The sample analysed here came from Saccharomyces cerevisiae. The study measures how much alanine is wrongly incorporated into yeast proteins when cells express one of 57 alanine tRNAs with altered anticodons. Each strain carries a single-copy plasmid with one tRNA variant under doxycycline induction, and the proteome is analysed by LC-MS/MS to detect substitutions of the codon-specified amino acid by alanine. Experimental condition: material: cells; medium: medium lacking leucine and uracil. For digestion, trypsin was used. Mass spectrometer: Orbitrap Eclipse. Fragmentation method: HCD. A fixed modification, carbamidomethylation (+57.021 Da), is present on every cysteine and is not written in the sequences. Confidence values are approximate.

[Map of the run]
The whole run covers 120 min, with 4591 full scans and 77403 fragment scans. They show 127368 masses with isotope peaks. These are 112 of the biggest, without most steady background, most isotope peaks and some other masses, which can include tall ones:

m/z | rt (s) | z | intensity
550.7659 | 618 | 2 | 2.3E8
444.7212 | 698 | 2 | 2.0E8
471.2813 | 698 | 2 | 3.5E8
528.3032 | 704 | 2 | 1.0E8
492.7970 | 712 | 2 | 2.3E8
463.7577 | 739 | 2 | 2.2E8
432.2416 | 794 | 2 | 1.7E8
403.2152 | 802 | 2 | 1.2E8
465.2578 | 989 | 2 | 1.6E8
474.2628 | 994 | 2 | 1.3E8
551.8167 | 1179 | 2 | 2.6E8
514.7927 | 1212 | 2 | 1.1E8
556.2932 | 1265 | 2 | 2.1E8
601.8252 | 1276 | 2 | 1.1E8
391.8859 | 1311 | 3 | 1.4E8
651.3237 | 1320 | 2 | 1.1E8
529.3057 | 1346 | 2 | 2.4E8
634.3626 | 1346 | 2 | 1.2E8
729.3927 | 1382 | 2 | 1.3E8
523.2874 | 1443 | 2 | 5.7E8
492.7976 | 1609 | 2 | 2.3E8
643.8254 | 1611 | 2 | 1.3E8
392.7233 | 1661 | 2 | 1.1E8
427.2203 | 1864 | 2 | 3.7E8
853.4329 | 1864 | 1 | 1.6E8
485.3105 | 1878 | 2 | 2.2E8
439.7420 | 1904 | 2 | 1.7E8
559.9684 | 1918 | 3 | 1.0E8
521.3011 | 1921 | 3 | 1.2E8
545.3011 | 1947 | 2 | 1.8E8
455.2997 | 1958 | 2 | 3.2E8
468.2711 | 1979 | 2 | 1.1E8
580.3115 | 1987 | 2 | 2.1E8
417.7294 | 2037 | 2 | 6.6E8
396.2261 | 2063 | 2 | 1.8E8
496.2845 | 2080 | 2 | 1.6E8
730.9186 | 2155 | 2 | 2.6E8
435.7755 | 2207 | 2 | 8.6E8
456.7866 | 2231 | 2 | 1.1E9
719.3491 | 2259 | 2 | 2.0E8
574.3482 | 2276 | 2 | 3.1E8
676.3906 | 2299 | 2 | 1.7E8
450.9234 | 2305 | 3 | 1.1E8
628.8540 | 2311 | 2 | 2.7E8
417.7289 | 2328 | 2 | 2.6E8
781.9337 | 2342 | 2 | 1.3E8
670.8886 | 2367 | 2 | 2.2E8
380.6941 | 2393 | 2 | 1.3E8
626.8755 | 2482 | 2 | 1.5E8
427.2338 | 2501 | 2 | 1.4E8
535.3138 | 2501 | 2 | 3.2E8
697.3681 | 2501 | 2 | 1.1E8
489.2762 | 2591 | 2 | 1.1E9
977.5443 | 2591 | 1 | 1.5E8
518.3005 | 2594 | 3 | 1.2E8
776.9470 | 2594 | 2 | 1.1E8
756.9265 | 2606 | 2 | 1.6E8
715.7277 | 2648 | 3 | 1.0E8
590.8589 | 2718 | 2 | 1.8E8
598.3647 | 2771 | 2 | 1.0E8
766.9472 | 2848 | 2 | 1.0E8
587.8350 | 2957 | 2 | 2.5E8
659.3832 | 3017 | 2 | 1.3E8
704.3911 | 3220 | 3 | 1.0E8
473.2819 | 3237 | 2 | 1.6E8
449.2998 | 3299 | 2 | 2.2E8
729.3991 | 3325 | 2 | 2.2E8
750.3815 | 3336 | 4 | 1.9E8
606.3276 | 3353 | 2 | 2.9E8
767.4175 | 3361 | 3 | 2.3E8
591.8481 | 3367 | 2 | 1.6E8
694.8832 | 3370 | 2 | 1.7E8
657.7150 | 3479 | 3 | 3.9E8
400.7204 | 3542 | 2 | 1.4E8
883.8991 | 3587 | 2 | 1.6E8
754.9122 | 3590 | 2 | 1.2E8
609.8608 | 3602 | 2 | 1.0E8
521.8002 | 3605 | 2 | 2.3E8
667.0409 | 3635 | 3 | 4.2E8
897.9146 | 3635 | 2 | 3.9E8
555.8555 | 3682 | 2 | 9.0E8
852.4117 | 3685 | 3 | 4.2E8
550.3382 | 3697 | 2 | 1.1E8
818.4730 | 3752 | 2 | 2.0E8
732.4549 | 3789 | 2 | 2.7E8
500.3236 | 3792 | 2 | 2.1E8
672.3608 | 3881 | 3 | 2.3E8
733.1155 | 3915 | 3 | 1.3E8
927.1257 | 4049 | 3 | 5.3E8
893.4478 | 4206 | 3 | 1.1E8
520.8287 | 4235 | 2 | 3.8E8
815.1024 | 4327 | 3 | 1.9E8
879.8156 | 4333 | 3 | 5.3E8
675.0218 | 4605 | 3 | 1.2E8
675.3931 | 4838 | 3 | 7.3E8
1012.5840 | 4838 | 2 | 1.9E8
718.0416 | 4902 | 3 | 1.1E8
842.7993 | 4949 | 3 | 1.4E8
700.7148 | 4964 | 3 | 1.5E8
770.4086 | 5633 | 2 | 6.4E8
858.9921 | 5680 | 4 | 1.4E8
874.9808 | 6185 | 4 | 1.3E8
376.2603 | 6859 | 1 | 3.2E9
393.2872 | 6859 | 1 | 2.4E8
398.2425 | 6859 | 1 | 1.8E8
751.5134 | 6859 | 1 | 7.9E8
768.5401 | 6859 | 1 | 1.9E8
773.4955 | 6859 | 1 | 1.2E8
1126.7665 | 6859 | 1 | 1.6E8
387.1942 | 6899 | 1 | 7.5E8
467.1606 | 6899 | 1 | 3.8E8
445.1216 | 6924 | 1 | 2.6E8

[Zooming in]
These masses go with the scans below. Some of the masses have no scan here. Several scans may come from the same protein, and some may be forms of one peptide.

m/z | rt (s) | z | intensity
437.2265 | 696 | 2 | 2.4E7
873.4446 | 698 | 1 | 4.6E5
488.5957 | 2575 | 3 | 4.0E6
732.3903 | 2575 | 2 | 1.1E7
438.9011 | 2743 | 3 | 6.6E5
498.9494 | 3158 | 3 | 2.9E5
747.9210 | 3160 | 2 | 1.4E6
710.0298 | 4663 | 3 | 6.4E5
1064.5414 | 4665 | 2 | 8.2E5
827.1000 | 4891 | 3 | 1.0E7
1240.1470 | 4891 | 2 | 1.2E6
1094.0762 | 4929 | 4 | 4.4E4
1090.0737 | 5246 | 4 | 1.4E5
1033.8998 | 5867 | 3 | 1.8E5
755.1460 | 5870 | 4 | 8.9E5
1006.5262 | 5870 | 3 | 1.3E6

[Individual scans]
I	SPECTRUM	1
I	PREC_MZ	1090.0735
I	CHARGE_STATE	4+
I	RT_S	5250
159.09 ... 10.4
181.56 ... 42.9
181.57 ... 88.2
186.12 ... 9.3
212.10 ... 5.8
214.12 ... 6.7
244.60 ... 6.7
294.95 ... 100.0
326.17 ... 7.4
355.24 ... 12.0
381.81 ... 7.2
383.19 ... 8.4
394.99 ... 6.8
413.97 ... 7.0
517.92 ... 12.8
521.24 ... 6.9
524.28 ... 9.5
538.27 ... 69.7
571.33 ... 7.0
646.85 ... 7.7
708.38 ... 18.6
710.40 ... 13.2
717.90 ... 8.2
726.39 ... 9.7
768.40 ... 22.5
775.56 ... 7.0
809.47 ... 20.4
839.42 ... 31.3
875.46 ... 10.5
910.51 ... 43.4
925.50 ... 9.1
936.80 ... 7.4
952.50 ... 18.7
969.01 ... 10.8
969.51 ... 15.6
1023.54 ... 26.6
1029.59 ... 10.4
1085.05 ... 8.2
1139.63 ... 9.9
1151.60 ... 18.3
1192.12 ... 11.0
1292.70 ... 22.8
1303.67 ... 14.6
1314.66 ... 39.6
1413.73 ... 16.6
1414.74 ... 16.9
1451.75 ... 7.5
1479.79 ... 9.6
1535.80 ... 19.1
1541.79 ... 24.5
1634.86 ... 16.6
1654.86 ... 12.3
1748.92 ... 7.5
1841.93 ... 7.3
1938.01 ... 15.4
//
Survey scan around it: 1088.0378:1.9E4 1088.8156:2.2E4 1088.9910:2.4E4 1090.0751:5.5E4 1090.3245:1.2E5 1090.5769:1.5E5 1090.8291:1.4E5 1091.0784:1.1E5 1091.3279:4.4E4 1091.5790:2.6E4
Annotated peaks: 538.27 = y4; 708.38 = y5 +K[Acetyl]; 839.42 = y6 +M; 952.50 = y7 +I; 1023.54 = y8 +A; 1151.60 = y9 +Q; 1314.66 = y10 +Y; 1413.73 = y11 +V; 1541.79 = y12 +Q; 1654.86 = y13 +L; 969.01 = y16 2+ +PAN; 355.24 = b3 +ALK[Acetyl]; 710.40 = b6 +AFH; 809.47 = b7 +V; 910.51 = b8 +T; 1292.70 = b11 +PDK[Acetyl]; 646.85 = b11 2+; 1535.80 = b13 +WG; 768.40 = b13 2+; 1634.86 = b14 +V; 1748.92 = b15 +N; 212.10 = y3-H2O 2+; 521.24 = y4-NH3; 186.12 = internal-VN-CO; 214.12 = internal-VN; 383.19 = internal-PDK[Acetyl]; 524.28 = internal-PANLQ; 159.09 = immonium W; 969.51 = y16 2+ isotope; 1414.74 = y11 isotope
What it could be:
1. ALK[Acetyl]AFHVTPDK[Acetyl]WGVNVQTLSGSPANLQVYQAIMK[Acetyl]PHER [90%]
Source protein: Serine hydroxymethyltransferase, cytosolic (SHM2, P37291)

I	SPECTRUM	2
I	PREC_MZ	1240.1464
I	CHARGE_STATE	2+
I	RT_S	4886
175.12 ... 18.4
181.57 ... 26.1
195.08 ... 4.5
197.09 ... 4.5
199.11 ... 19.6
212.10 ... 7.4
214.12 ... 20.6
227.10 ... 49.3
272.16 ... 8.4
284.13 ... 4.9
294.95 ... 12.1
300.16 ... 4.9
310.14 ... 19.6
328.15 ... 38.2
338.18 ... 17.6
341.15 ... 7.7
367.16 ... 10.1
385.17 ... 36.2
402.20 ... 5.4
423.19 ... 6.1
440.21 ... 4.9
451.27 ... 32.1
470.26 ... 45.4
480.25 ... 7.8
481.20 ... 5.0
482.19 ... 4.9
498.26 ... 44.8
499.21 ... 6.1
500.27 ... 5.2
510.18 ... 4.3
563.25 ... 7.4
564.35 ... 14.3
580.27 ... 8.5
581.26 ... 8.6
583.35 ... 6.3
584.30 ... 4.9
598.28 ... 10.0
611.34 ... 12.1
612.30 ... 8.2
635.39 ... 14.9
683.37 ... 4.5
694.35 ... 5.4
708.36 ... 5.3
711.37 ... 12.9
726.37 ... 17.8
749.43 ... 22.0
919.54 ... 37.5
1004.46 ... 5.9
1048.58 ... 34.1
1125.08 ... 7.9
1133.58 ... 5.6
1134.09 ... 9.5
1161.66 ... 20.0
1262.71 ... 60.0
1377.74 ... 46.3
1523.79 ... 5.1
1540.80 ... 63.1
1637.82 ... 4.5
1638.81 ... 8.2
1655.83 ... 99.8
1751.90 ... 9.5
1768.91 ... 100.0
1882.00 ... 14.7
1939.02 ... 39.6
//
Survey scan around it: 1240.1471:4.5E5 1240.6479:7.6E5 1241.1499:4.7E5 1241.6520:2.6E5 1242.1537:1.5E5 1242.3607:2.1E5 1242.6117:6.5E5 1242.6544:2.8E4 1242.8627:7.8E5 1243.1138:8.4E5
Annotated peaks: 175.12 = y1 +R; 338.18 = y2 +Y; 451.27 = y3 +L; 564.35 = y4 +I; 635.39 = y5 +A; 749.43 = y6 +N; 919.54 = y7 +K[Acetyl]; 1048.58 = y8 +E; 1161.66 = y9 +L; 1262.71 = y10 +T; 1377.74 = y11 +D; 1540.80 = y12 +Y; 1655.83 = y13 +D; 1768.91 = y14 +I; 1882.00 = y15 +I; 1939.02 = y16 +G; 1133.58 = y19 2+ +PET; 214.12 = b2 +VN; 440.21 = b4 +PE; 598.28 = b6 +TG; 711.37 = b7 +I; 1523.79 = y12-NH3; 1637.82 = y13-H2O; 1638.81 = y13-NH3; 1751.90 = y14-NH3; 1125.08 = y19-NH3 2+; 197.09 = b2-NH3; 423.19 = b4-NH3; 580.27 = b6-H2O; 581.26 = b6-NH3; 694.35 = b7-NH3; 683.37 = a7; 199.11 = internal-PE-CO; 212.10 = internal-NP; 227.10 = internal-PE; 272.16 = internal-TGI; 300.16 = internal-EK[Acetyl]; 310.14 = internal-PET-H2O; 328.15 = internal-PET; 341.15 = internal-NPE; 385.17 = internal-PETG; 498.26 = internal-PETGI; 611.34 = internal-PETGII; 1134.09 = y19 2+ isotope
What it could be:
1. VNPETGIIDYDTLEK[Acetyl]NAILYR [99%]
Source protein: Serine hydroxymethyltransferase, cytosolic (SHM2, P37291)

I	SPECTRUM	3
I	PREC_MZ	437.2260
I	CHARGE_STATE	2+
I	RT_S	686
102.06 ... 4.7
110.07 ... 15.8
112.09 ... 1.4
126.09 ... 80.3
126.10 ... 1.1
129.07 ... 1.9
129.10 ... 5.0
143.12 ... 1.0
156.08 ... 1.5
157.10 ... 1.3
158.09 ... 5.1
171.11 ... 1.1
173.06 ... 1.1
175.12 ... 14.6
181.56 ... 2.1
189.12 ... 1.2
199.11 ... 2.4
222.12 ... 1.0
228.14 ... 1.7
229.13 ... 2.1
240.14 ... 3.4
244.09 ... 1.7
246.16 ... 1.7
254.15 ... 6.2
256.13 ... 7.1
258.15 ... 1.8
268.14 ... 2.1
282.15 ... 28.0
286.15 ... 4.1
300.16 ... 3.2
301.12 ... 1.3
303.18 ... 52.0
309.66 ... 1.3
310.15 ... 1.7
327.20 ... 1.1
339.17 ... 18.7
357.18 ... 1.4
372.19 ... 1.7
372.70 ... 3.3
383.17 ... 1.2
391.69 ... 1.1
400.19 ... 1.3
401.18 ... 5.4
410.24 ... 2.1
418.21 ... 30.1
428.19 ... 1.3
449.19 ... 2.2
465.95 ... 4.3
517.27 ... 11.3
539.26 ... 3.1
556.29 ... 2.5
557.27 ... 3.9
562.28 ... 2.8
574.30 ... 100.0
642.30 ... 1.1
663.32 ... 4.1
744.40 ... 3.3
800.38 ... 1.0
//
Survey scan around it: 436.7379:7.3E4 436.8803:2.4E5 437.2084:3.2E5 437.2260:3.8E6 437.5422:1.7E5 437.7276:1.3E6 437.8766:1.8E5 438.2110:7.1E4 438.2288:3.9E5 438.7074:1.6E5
Annotated peaks: 175.12 = y1 +R; 246.16 = y2 +A; 303.18 = y3 +G; 418.21 = y4 +D; 517.27 = y5 +V; 574.30 = y6 +G; 744.40 = y7 +K[Acetyl]; 372.70 = y7 2+; 300.16 = b2 +EK[Acetyl]; 357.18 = b3 +G; 158.09 = y1-NH3; 229.13 = y2-NH3; 286.15 = y3-NH3; 401.18 = y4-NH3; 556.29 = y6-H2O; 557.27 = y6-NH3; 282.15 = b2-H2O; 339.17 = b3-H2O; 102.06 = a1; 129.07 = internal-GA; 129.10 = internal-GV-CO; 157.10 = internal-GV; 173.06 = internal-DG; 228.14 = internal-K[Acetyl]G; 244.09 = internal-DGA; 327.20 = internal-K[Acetyl]GV; 112.09 = immonium R-NH3; 126.09 = immonium K(ac)-NH3; 143.12 = immonium K(ac)
What it could be:
1. EK[Acetyl]GVDGAR [99%]
Source protein: Serine hydroxymethyltransferase, cytosolic (SHM2, P37291)

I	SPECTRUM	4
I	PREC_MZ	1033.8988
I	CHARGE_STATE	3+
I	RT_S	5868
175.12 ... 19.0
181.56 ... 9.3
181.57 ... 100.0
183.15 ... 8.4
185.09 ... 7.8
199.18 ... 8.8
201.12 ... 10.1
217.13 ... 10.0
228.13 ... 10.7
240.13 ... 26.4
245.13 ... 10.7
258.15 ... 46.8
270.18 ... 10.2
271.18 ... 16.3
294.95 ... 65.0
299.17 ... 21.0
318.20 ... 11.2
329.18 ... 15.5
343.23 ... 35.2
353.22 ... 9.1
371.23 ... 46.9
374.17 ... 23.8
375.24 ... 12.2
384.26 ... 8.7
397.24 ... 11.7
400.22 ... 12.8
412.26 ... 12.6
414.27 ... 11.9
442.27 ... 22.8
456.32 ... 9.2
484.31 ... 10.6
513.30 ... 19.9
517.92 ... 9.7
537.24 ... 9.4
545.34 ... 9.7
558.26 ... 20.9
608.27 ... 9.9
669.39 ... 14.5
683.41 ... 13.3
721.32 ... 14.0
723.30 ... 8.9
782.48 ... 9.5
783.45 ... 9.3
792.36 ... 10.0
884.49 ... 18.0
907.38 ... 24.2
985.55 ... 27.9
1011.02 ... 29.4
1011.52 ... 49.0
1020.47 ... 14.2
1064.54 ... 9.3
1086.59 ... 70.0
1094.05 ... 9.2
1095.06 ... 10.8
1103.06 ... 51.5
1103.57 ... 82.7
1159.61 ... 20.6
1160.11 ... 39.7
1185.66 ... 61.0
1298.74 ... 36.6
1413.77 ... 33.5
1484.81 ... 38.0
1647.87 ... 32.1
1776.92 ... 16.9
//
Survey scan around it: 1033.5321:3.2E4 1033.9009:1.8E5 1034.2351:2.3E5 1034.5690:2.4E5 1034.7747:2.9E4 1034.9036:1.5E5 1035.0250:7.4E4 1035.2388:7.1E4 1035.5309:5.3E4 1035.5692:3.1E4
Annotated peaks: 175.12 = y1 +R; 375.24 = y3 +SL; 545.34 = y4 +K[Acetyl]; 783.45 = y6 +TH; 884.49 = y7 +T; 985.55 = y8 +T; 1086.59 = y9 +T; 1185.66 = y10 +V; 1298.74 = y11 +I; 1413.77 = y12 +D; 1484.81 = y13 +A; 1647.87 = y14 +Y; 1776.92 = y15 +E; 1011.02 = y17 2+ +PF; 1103.06 = y19 2+ +PS; 1159.61 = y20 2+ +I; 201.12 = b2 +IS; 258.15 = b3 +G; 371.23 = b4 +L; 484.31 = b5 +I; 683.41 = b8 +AAG; 782.48 = b9 +V; 271.18 = y2-NH3; 1094.05 = y19-H2O 2+; 240.13 = b3-H2O; 353.22 = b4-H2O; 343.23 = a4; 456.32 = a5; 185.09 = internal-PS; 217.13 = internal-PF-CO; 228.13 = internal-AGV; 245.13 = internal-PF; 270.18 = internal-GVI; 299.17 = internal-AAGV; 374.17 = internal-PFE; 397.24 = internal-VIPS; 537.24 = internal-PFEY; 558.26 = internal-PSPFE; 608.27 = internal-PFEYA; 721.32 = internal-PSPFEY; 723.30 = internal-PFEYAD; 1011.52 = y17 2+ isotope; 1103.57 = y19 2+ isotope; 1160.11 = y20 2+ isotope
What it could be:
1. ISGLIAAGVIPSPFEYADIVTTTTHK[Acetyl]SLR [99%]
Source protein: Serine hydroxymethyltransferase, cytosolic (SHM2, P37291)

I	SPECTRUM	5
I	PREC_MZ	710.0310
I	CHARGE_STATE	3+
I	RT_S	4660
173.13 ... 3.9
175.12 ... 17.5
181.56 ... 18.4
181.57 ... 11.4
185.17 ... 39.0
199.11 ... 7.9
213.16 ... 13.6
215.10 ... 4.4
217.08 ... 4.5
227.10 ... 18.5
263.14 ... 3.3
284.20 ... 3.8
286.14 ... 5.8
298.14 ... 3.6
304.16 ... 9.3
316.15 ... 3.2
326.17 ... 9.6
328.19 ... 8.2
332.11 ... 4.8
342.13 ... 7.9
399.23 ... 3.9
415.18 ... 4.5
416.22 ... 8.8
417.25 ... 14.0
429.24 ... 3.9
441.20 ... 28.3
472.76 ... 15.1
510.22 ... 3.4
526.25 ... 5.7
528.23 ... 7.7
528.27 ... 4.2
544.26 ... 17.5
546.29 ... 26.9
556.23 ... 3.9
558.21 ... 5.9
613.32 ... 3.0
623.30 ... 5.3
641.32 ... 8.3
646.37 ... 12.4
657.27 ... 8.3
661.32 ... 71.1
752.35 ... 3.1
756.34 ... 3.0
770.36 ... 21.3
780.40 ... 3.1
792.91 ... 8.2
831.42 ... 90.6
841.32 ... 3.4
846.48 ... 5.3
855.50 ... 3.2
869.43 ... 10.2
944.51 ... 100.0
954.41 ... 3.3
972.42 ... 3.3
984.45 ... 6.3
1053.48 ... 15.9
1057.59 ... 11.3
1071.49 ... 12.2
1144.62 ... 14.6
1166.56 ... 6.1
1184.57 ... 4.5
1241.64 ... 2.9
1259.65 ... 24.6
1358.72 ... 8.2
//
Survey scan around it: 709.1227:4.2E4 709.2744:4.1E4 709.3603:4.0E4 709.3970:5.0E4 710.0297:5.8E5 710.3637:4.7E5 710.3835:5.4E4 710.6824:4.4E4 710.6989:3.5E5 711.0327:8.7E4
Annotated peaks: 175.12 = y1 +R; 304.16 = y2 +E; 417.25 = y3 +I; 546.29 = y4 +E; 661.32 = y5 +D; 831.42 = y6 +K[Acetyl]; 416.22 = y6 2+; 944.51 = y7 +I; 472.76 = y7 2+; 1057.59 = y8 +I; 1144.62 = y9 +S; 1259.65 = y10 +D; 1358.72 = y11 +V; 792.91 = y13 2+ +PE; 213.16 = b2 +LV; 328.19 = b3 +D; 429.24 = b4 +T; 544.26 = b5 +D; 641.32 = b6 +P; 770.36 = b7 +E; 869.43 = b8 +V; 984.45 = b9 +D; 1071.49 = b10 +S; 1184.57 = b11 +I; 528.27 = y4-H2O; 1241.64 = y10-H2O; 526.25 = b5-H2O; 623.30 = b6-H2O; 752.35 = b7-H2O; 1053.48 = b10-H2O; 1166.56 = b11-H2O; 185.17 = a2; 613.32 = a6; 199.11 = internal-PE-CO; 215.10 = internal-VD; 217.08 = internal-DT; 227.10 = internal-PE; 284.20 = internal-IK[Acetyl]; 286.14 = internal-K[Acetyl]D; 298.14 = internal-VDT-H2O; 316.15 = internal-VDT; 326.17 = internal-PEV; 332.11 = internal-DTD; 342.13 = internal-DPE; 399.23 = internal-IK[Acetyl]D; 415.18 = internal-K[Acetyl]DE; 441.20 = internal-DPEV; 528.23 = internal-PEVDS
What it could be:
1. LVDTDPEVDSIIK[Acetyl]DEIER [99%]
Source protein: Serine hydroxymethyltransferase, cytosolic (SHM2, P37291)

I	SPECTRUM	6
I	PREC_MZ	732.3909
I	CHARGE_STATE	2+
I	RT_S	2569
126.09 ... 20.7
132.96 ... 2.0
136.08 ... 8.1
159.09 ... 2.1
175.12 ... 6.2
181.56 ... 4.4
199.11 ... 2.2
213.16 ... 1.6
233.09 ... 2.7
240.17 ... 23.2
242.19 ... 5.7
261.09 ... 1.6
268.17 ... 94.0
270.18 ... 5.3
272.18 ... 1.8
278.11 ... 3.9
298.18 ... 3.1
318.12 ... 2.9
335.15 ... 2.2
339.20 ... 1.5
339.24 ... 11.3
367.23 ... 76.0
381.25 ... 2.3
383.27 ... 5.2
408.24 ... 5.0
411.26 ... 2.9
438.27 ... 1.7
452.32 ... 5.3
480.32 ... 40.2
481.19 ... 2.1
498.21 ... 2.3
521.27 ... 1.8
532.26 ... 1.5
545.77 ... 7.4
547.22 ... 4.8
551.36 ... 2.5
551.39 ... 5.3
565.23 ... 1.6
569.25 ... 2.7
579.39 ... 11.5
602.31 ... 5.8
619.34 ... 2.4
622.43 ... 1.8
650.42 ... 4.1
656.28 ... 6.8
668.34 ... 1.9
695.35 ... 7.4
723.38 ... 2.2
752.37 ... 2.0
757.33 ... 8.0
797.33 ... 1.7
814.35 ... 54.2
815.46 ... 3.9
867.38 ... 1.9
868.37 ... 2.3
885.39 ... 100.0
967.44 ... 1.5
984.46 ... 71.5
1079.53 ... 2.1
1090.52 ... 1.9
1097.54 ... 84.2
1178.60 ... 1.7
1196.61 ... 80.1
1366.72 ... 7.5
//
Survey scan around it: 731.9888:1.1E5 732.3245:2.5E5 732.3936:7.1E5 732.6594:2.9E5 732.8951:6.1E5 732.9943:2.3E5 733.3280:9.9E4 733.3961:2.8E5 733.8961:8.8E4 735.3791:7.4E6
Annotated peaks: 175.12 = y1 +R; 335.15 = y2 +C; 498.21 = y3 +Y; 569.25 = y4 +A; 656.28 = y5 +S; 757.33 = y6 +T; 814.35 = y7 +G; 885.39 = y8 +A; 984.46 = y9 +V; 1097.54 = y10 +L; 1196.61 = y11 +V; 1366.72 = y12 +K[Acetyl]; 268.17 = b2 +PK[Acetyl]; 367.23 = b3 +V; 480.32 = b4 +L; 579.39 = b5 +V; 650.42 = b6 +A; 318.12 = y2-NH3; 481.19 = y3-NH3; 797.33 = y7-NH3; 867.38 = y8-H2O; 868.37 = y8-NH3; 967.44 = y9-NH3; 1079.53 = y10-H2O; 1178.60 = y11-H2O; 240.17 = a2; 339.24 = a3; 452.32 = a4; 551.39 = a5; 622.43 = a6; 723.38 = prec-H2O 2+; 213.16 = internal-VL; 242.19 = internal-K[Acetyl]V-CO; 270.18 = internal-K[Acetyl]V; 383.27 = internal-K[Acetyl]VL; 126.09 = immonium K(ac)-NH3; 136.08 = immonium Y
What it could be:
1. PK[Acetyl]VLVAGTSAYCR [99%]
Source protein: Serine hydroxymethyltransferase, cytosolic (SHM2, P37291)

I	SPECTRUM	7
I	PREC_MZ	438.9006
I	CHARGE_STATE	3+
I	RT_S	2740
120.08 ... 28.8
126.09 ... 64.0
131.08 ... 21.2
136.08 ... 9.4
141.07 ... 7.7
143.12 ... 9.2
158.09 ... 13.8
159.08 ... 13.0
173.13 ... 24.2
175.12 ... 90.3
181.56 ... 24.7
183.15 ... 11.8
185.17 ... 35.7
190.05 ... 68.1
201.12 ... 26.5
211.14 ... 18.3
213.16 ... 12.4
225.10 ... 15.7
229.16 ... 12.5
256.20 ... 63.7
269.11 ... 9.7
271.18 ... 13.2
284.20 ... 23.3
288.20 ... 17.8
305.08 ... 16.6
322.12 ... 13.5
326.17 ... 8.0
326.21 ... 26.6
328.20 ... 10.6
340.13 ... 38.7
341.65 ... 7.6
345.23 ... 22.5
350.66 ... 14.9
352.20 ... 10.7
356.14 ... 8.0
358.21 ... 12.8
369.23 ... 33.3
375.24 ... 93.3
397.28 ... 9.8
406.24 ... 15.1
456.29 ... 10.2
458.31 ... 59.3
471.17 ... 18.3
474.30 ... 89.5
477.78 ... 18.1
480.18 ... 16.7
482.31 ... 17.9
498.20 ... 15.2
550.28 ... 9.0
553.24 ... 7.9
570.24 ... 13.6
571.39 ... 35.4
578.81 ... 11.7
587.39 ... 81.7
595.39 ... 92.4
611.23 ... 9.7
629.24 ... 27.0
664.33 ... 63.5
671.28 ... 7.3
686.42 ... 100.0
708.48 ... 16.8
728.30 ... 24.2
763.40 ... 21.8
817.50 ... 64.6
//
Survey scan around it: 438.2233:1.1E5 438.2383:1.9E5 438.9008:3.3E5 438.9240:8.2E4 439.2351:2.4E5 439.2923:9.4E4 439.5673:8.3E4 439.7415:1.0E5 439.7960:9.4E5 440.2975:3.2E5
Annotated peaks: 175.12 = y1 +R; 288.20 = y2 +L; 375.24 = y3 +S; 474.30 = y4 +V; 587.39 = y5 +L; 817.50 = y7 +MV; 477.78 = y8 2+ +H; 578.81 = y10 2+ +DS; 159.08 = b2 +GT; 498.20 = b5 +DSH; 629.24 = b6 +M; 728.30 = b7 +V; 158.09 = y1-NH3; 271.18 = y2-NH3; 358.21 = y3-NH3; 456.29 = y4-H2O; 141.07 = b2-H2O; 480.18 = b5-H2O; 611.23 = b6-H2O; 131.08 = a2; 322.12 = internal-DSH-H2O; 340.13 = internal-DSH; 356.14 = internal-SHM; 471.17 = internal-DSHM
What it could be:
1. GTDSHMVLVSLR [99%]
Source protein: Serine hydroxymethyltransferase, cytosolic (SHM2, P37291)

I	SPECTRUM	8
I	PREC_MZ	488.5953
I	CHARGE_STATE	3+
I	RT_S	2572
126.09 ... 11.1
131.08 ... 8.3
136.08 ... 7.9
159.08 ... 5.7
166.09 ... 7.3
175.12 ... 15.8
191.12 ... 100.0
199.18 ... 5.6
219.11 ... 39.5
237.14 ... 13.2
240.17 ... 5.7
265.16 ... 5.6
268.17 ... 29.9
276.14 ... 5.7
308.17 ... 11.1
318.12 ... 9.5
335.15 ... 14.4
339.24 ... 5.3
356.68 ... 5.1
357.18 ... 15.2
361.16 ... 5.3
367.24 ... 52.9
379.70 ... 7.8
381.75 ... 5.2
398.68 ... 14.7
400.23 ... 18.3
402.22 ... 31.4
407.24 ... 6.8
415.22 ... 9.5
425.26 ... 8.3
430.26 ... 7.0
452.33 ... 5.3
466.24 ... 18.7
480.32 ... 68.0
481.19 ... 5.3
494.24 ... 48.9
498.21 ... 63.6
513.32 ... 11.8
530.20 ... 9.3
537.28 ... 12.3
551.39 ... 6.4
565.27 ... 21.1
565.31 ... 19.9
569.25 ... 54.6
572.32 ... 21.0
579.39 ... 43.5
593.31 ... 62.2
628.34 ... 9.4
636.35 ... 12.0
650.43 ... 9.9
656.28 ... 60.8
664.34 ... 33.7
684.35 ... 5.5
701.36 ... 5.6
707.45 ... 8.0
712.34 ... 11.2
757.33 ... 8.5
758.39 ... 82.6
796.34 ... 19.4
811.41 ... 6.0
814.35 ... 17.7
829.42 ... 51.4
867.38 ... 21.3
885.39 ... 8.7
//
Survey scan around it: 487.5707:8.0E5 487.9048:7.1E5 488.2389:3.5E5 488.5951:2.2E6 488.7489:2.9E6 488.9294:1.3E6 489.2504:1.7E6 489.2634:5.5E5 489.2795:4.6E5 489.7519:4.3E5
The same neutral mass as scan 6, in a different charge state and at about the same time. The peaks in common include scan 6's y1, y2, y3, y4, y5, y6, y7 and y8.
Annotated peaks: 175.12 = y1 +R; 335.15 = y2 +C; 498.21 = y3 +Y; 569.25 = y4 +A; 656.28 = y5 +S; 757.33 = y6 +T; 814.35 = y7 +G; 885.39 = y8 +A; 268.17 = b2 +PK[Acetyl]; 367.24 = b3 +V; 480.32 = b4 +L; 579.39 = b5 +V; 650.43 = b6 +A; 707.45 = b7 +G; 565.31 = b11 2+; 318.12 = y2-NH3; 481.19 = y3-NH3; 796.34 = y7-H2O; 398.68 = y7-H2O 2+; 867.38 = y8-H2O; 240.17 = a2; 339.24 = a3; 452.33 = a4; 551.39 = a5; 131.08 = internal-GT-CO; 159.08 = internal-GT; 126.09 = immonium K(ac)-NH3; 136.08 = immonium Y
What it could be:
1. PK[Acetyl]VLVAGTSAYCR [98%]
Source protein: Serine hydroxymethyltransferase, cytosolic (SHM2, P37291)

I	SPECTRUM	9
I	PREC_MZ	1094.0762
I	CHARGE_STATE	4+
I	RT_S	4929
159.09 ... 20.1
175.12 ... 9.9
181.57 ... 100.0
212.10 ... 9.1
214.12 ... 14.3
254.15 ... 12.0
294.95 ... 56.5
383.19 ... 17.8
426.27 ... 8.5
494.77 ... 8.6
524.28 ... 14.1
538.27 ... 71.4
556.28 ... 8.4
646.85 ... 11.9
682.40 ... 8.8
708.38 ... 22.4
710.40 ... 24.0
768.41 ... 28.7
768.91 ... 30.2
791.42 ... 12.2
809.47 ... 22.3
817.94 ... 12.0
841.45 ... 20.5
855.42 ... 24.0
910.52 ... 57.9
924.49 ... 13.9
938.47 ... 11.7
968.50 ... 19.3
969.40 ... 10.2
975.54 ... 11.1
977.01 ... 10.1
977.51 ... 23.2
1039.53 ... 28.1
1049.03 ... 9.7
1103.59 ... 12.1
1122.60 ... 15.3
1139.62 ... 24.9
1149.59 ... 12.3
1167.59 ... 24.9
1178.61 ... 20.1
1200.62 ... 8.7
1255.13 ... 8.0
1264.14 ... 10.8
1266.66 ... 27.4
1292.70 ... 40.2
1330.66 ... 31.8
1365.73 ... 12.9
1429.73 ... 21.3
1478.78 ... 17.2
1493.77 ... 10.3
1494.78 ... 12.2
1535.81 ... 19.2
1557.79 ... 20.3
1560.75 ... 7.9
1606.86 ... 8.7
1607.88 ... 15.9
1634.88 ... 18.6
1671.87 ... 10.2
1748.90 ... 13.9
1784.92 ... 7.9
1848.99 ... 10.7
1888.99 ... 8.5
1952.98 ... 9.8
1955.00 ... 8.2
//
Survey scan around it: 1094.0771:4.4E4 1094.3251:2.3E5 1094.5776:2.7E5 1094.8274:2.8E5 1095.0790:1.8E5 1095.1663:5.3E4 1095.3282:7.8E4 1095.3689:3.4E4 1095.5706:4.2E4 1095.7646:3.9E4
Against scan 1, the neutral mass is about 16.01 Da heavier. Shared peaks include that scan's b11, b11 2+, b13, b13 2+, b14, b15, y4 and y5. Moved by the same mass: that scan's y6 to 855.42, y7 to 968.50, y8 to 1039.53, y9 to 1167.59, y10 to 1330.66.
Annotated peaks: 175.12 = y1 +R; 538.27 = y4 +PHE; 708.38 = y5 +K[Acetyl]; 855.42 = y6 +M[Oxidation]; 968.50 = y7 +I; 1039.53 = y8 +A; 1167.59 = y9 +Q; 1330.66 = y10 +Y; 1429.73 = y11 +V; 1557.79 = y12 +Q; 1784.92 = y14 +NL; 977.01 = y16 2+ +PA; 1049.03 = y18 2+ +GS; 426.27 = b4; 710.40 = b6 +FH; 809.47 = b7 +V; 910.52 = b8 +T; 1122.60 = b10 +PD; 1292.70 = b11 +K[Acetyl]; 646.85 = b11 2+; 1478.78 = b12 +W; 1535.81 = b13 +G; 768.41 = b13 2+; 1634.88 = b14 +V; 817.94 = b14 2+; 1748.90 = b15 +N; 924.49 = b16 2+ +V; 791.42 = y6-CH4SO; 975.54 = y8-CH4SO; 1103.59 = y9-CH4SO; 1149.59 = y9-H2O; 1266.66 = y10-CH4SO; 1365.73 = y11-CH4SO; 1606.86 = y13-CH4SO; 1255.13 = y22-NH3 2+; 682.40 = a6; 214.12 = internal-VN; 383.19 = internal-PDK[Acetyl]; 524.28 = internal-PANLQ; 159.09 = immonium W; 768.91 = b13 2+ isotope; 977.51 = y16 2+ isotope; 1607.88 = y13-CH4SO isotope
What it could be:
1. ALK[Acetyl]AFHVTPDK[Acetyl]WGVNVQTLSGSPANLQVYQAIM[Oxidation]K[Acetyl]PHER [90%]
Source protein: Serine hydroxymethyltransferase, cytosolic (SHM2, P37291)

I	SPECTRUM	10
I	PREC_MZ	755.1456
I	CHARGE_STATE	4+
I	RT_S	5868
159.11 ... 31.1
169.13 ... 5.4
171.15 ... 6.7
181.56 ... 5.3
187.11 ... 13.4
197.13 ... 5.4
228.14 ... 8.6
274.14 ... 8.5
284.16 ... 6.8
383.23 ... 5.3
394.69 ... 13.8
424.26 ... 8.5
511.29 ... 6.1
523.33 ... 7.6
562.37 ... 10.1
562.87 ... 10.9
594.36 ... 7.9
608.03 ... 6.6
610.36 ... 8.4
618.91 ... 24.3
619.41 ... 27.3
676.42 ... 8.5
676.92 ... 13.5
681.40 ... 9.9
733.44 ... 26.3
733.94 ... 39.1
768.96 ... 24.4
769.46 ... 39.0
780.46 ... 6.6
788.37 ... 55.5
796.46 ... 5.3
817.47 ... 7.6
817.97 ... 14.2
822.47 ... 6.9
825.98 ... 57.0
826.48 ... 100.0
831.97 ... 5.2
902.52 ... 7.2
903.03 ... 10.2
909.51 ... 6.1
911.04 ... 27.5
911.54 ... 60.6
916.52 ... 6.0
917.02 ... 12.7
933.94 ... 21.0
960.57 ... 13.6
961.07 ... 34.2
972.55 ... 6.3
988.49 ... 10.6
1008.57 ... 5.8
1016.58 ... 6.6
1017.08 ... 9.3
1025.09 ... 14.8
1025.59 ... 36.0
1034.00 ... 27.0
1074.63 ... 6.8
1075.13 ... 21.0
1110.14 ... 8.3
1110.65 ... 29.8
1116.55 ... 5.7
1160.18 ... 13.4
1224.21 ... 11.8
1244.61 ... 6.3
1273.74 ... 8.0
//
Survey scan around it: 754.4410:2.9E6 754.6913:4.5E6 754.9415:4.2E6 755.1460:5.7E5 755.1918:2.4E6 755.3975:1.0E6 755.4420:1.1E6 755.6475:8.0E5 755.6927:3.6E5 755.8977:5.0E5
Annotated peaks: 788.37 = y6; 394.69 = y6 2+; 988.49 = y8 +SL; 1116.55 = y9 +Q; 1244.61 = y10 +Q; 972.55 = b8
What it could be:
1. IVQYINK[Acetyl]AVEFAQQVQQSLPK[Acetyl]DACR [20%]
2. [Acetyl]-IVQYINKAVEFAQQVQQSLPK[Acetyl]DACR [5%]
Source protein: Serine hydroxymethyltransferase, cytosolic (SHM2, P37291), if the peptide is right

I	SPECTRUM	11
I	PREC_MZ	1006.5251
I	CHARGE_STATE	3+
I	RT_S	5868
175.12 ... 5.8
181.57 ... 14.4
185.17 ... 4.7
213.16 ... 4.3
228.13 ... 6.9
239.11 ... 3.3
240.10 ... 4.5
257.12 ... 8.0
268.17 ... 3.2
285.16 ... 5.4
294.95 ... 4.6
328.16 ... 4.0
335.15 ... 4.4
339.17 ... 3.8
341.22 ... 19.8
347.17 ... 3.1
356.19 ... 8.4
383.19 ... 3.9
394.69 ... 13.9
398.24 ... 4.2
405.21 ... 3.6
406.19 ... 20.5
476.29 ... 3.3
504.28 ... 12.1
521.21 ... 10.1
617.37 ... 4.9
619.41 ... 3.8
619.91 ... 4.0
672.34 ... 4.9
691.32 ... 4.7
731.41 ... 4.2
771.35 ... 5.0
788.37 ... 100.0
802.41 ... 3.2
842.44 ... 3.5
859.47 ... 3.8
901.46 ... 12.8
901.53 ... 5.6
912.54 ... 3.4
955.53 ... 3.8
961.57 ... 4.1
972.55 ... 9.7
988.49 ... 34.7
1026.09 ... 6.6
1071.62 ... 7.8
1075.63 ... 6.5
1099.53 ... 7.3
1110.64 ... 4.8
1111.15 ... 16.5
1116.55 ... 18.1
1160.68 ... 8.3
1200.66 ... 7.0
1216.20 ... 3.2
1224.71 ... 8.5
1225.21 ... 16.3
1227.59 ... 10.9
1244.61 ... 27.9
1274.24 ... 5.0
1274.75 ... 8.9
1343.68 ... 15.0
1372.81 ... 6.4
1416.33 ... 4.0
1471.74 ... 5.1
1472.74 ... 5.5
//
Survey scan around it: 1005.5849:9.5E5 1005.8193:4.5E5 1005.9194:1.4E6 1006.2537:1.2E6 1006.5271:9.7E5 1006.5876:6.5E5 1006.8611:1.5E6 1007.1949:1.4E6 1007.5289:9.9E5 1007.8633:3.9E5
Annotated peaks: 175.12 = y1 +R; 335.15 = y2 +C; 406.19 = y3 +A; 521.21 = y4 +D; 691.32 = y5 +K[Acetyl]; 788.37 = y6 +P; 394.69 = y6 2+; 901.46 = y7 +L; 988.49 = y8 +S; 1116.55 = y9 +Q; 1244.61 = y10 +Q; 1343.68 = y11 +V; 672.34 = y11 2+; 1471.74 = y12 +Q; 213.16 = b2 +IV; 341.22 = b3 +Q; 504.28 = b4 +Y; 617.37 = b5 +I; 731.41 = b6 +N; 972.55 = b8 +K[Acetyl]A; 1071.62 = b9 +V; 1200.66 = b10 +E; 771.35 = y6-NH3; 1099.53 = y9-NH3; 1227.59 = y10-NH3; 955.53 = b8-NH3; 185.17 = a2; 476.29 = a4; 228.13 = internal-VQ; 257.12 = internal-QQ; 268.17 = internal-PK[Acetyl]; 285.16 = internal-NK[Acetyl]; 328.16 = internal-AQQ; 347.17 = internal-FAQ; 356.19 = internal-NK[Acetyl]A; 383.19 = internal-PK[Acetyl]D; 398.24 = internal-INK[Acetyl]; 405.21 = internal-QYI; 1472.74 = y12 isotope
What it could be:
1. IVQYINK[Acetyl]AVEFAQQVQQSLPK[Acetyl]DACR [90%]
Source protein: Serine hydroxymethyltransferase, cytosolic (SHM2, P37291)

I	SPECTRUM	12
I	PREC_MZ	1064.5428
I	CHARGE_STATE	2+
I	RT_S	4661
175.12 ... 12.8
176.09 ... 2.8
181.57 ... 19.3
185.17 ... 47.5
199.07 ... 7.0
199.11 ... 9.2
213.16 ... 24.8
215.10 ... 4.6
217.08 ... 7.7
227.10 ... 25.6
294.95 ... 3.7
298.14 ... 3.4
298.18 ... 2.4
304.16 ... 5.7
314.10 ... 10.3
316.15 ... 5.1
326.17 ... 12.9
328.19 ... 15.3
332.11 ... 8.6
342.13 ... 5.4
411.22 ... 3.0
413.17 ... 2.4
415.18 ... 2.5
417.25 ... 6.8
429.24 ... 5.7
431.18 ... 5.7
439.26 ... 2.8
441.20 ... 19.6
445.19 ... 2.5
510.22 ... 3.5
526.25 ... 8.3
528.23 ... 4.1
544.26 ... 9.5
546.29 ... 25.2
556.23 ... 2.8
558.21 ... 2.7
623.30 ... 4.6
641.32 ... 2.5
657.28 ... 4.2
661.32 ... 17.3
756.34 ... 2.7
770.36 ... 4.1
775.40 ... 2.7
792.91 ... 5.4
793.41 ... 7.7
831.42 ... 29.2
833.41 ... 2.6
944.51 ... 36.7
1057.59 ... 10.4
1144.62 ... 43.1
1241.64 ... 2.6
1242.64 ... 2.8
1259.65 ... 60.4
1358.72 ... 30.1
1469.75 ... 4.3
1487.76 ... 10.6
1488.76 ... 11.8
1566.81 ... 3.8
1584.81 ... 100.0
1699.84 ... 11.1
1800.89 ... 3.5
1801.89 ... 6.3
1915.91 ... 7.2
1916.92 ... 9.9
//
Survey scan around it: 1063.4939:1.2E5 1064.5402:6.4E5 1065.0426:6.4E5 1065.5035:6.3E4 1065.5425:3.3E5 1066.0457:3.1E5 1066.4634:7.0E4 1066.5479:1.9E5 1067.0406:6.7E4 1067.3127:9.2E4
The same neutral mass as scan 5, at another charge and at about the same time. Recurring here: scan 5's y5, y6, y7, y8, y9, y10, y11 and y13 2+.
Annotated peaks: 175.12 = y1 +R; 304.16 = y2 +E; 417.25 = y3 +I; 546.29 = y4 +E; 661.32 = y5 +D; 831.42 = y6 +K[Acetyl]; 944.51 = y7 +I; 1057.59 = y8 +I; 1144.62 = y9 +S; 1259.65 = y10 +D; 1358.72 = y11 +V; 1487.76 = y12 +E; 1584.81 = y13 +P; 792.91 = y13 2+; 1699.84 = y14 +D; 1800.89 = y15 +T; 1915.91 = y16 +D; 213.16 = b2 +LV; 328.19 = b3 +D; 429.24 = b4 +T; 544.26 = b5 +D; 641.32 = b6 +P; 770.36 = b7 +E; 1241.64 = y10-H2O; 1469.75 = y12-H2O; 1566.81 = y13-H2O; 411.22 = b4-H2O; 526.25 = b5-H2O; 623.30 = b6-H2O; 185.17 = a2; 199.07 = internal-DT-H2O; 199.11 = internal-PE-CO; 215.10 = internal-VD; 217.08 = internal-DT; 227.10 = internal-PE; 298.14 = internal-VDT-H2O; 314.10 = internal-DTD-H2O; 316.15 = internal-VDT; 326.17 = internal-PEV; 332.11 = internal-DTD; 342.13 = internal-DPE; 415.18 = internal-K[Acetyl]DE; 431.18 = internal-VDTD; 441.20 = internal-DPEV; 528.23 = internal-PEVDS; 793.41 = y13 2+ isotope; 1242.64 = y10-H2O isotope; 1488.76 = y12 isotope; 1801.89 = y15 isotope; 1916.92 = y16 isotope
What it could be:
1. LVDTDPEVDSIIK[Acetyl]DEIER [99%]
Source protein: Serine hydroxymethyltransferase, cytosolic (SHM2, P37291)

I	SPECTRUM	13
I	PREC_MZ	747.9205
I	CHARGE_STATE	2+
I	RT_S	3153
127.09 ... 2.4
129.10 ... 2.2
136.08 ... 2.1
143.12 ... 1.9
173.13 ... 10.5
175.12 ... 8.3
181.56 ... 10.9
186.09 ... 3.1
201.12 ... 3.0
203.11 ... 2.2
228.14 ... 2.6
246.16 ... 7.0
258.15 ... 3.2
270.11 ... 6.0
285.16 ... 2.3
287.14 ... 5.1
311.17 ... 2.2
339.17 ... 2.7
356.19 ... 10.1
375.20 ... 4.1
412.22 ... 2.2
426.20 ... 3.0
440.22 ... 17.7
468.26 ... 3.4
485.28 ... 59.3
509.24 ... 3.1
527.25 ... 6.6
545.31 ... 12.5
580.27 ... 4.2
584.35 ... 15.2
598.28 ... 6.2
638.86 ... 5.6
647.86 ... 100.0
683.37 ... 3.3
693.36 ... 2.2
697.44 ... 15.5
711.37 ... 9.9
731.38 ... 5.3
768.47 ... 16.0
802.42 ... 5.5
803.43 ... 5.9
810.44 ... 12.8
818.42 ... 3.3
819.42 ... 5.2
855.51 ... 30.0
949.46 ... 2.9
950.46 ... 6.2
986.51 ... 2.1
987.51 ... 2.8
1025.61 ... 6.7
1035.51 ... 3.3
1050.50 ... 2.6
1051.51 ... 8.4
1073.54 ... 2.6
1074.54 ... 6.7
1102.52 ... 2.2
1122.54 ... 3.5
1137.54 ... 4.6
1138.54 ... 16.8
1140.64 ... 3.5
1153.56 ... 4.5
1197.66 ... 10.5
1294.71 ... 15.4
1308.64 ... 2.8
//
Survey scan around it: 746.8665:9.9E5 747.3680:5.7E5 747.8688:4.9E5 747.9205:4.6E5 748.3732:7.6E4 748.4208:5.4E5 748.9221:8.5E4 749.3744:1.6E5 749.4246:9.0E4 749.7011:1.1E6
Annotated peaks: 175.12 = y1 +R; 485.28 = y5; 584.35 = y6 +V; 697.44 = y7 +L; 768.47 = y8 +A; 855.51 = y9 +S; 1025.61 = y10 +K[Acetyl]; 1140.64 = y11 +D; 1197.66 = y12 +G; 1294.71 = y13 +P; 647.86 = y13 2+; 201.12 = b2 +SI; 468.26 = y5-NH3; 638.86 = y13-H2O 2+; 545.31 = b11-H2O 2+; 173.13 = a2; 258.15 = internal-K[Acetyl]S; 270.11 = internal-PGD; 311.17 = internal-VPGG; 440.22 = internal-PGDK[Acetyl]; 527.25 = internal-PGDK[Acetyl]S; 598.28 = internal-PGDK[Acetyl]SA; 143.12 = immonium K(ac)
What it could be:
1. SIPGDK[Acetyl]SALVPGGVR [99%]
Source protein: Serine hydroxymethyltransferase, cytosolic (SHM2, P37291)

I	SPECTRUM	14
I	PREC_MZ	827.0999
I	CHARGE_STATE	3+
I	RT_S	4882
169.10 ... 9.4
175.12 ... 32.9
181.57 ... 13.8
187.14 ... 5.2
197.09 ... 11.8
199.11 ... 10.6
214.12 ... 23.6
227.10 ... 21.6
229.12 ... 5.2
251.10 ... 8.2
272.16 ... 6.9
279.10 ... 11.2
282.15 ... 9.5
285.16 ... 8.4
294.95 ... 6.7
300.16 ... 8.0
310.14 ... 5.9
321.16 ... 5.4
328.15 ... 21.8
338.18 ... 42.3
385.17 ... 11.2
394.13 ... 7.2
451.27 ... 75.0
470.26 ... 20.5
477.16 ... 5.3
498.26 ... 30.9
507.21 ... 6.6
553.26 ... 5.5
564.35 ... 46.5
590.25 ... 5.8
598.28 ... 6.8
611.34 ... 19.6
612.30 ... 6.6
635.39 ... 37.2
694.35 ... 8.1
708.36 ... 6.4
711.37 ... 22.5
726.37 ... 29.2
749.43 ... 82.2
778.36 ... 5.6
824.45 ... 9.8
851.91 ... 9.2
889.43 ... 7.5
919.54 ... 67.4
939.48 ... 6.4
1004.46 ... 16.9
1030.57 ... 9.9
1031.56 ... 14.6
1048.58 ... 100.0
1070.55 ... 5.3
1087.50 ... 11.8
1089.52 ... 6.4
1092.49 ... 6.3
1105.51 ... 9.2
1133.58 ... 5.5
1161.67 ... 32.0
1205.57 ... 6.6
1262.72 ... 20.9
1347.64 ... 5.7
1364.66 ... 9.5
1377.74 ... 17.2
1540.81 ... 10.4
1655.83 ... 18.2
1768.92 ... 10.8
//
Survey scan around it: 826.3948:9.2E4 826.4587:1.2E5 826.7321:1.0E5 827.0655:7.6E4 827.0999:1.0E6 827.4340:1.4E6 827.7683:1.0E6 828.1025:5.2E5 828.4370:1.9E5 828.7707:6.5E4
The same neutral mass as scan 2, at another charge and at about the same time. The peaks in common include scan 2's y8, y9, y10, y11, y12, y13, y14 and y19 2+.
Annotated peaks: 175.12 = y1 +R; 338.18 = y2 +Y; 451.27 = y3 +L; 564.35 = y4 +I; 635.39 = y5 +A; 749.43 = y6 +N; 919.54 = y7 +K[Acetyl]; 1048.58 = y8 +E; 1161.67 = y9 +L; 1262.72 = y10 +T; 1377.74 = y11 +D; 1540.81 = y12 +Y; 1655.83 = y13 +D; 1768.92 = y14 +I; 1133.58 = y19 2+; 214.12 = b2 +VN; 598.28 = b6; 711.37 = b7 +I; 824.45 = b8 +I; 939.48 = b9 +D; 321.16 = y2-NH3; 1030.57 = y8-H2O; 1031.56 = y8-NH3; 197.09 = b2-NH3; 694.35 = b7-NH3; 199.11 = internal-PE-CO; 227.10 = internal-PE; 229.12 = internal-ID; 251.10 = internal-DY-CO; 272.16 = internal-TGI; 279.10 = internal-DY; 282.15 = internal-EK[Acetyl]-H2O; 285.16 = internal-K[Acetyl]N; 300.16 = internal-EK[Acetyl]; 310.14 = internal-PET-H2O; 328.15 = internal-PET; 385.17 = internal-PETG; 394.13 = internal-DYD; 498.26 = internal-PETGI; 507.21 = internal-IDYD; 611.34 = internal-PETGII
What it could be:
1. VNPETGIIDYDTLEK[Acetyl]NAILYR [99%]
Source protein: Serine hydroxymethyltransferase, cytosolic (SHM2, P37291)

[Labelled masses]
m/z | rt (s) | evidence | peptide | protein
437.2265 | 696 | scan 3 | EK[Acetyl]GVDGAR | SHM2
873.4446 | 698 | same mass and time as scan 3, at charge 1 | EK[Acetyl]GVDGAR | SHM2
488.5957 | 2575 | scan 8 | PK[Acetyl]VLVAGTSAYCR | SHM2
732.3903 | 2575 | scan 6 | PK[Acetyl]VLVAGTSAYCR | SHM2
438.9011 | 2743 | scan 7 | GTDSHMVLVSLR | SHM2
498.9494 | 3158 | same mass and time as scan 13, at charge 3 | SIPGDK[Acetyl]SALVPGGVR | SHM2
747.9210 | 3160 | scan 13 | SIPGDK[Acetyl]SALVPGGVR | SHM2
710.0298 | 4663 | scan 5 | LVDTDPEVDSIIK[Acetyl]DEIER | SHM2
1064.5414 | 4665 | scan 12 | LVDTDPEVDSIIK[Acetyl]DEIER | SHM2
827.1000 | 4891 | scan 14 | VNPETGIIDYDTLEK[Acetyl]NAILYR | SHM2
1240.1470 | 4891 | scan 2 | VNPETGIIDYDTLEK[Acetyl]NAILYR | SHM2
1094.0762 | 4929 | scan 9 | ALK[Acetyl]AFHVTPDK[Acetyl]WGVNVQTLSGSPANLQVYQAIM[Oxidation]K[Acetyl]PHER | SHM2
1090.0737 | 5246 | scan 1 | ALK[Acetyl]AFHVTPDK[Acetyl]WGVNVQTLSGSPANLQVYQAIMK[Acetyl]PHER | SHM2
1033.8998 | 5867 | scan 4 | ISGLIAAGVIPSPFEYADIVTTTTHK[Acetyl]SLR | SHM2
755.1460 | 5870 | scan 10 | IVQYINK[Acetyl]AVEFAQQVQQSLPK[Acetyl]DACR (only a guess) | SHM2, if the peptide is right
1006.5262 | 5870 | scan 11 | IVQYINK[Acetyl]AVEFAQQVQQSLPK[Acetyl]DACR | SHM2

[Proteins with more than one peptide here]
- Scans 1, 2, 3, 4, 5, 6, 7, 8, 9, 11, 12, 13 and 14: 9 peptides of Serine hydroxymethyltransferase, cytosolic (SHM2, P37291). These scans cover residues 17-34, 91-128, 165-198, 223-251, 344-363, 379-393 and 412-436 of its 469 residues. Scan 10 may belong here too.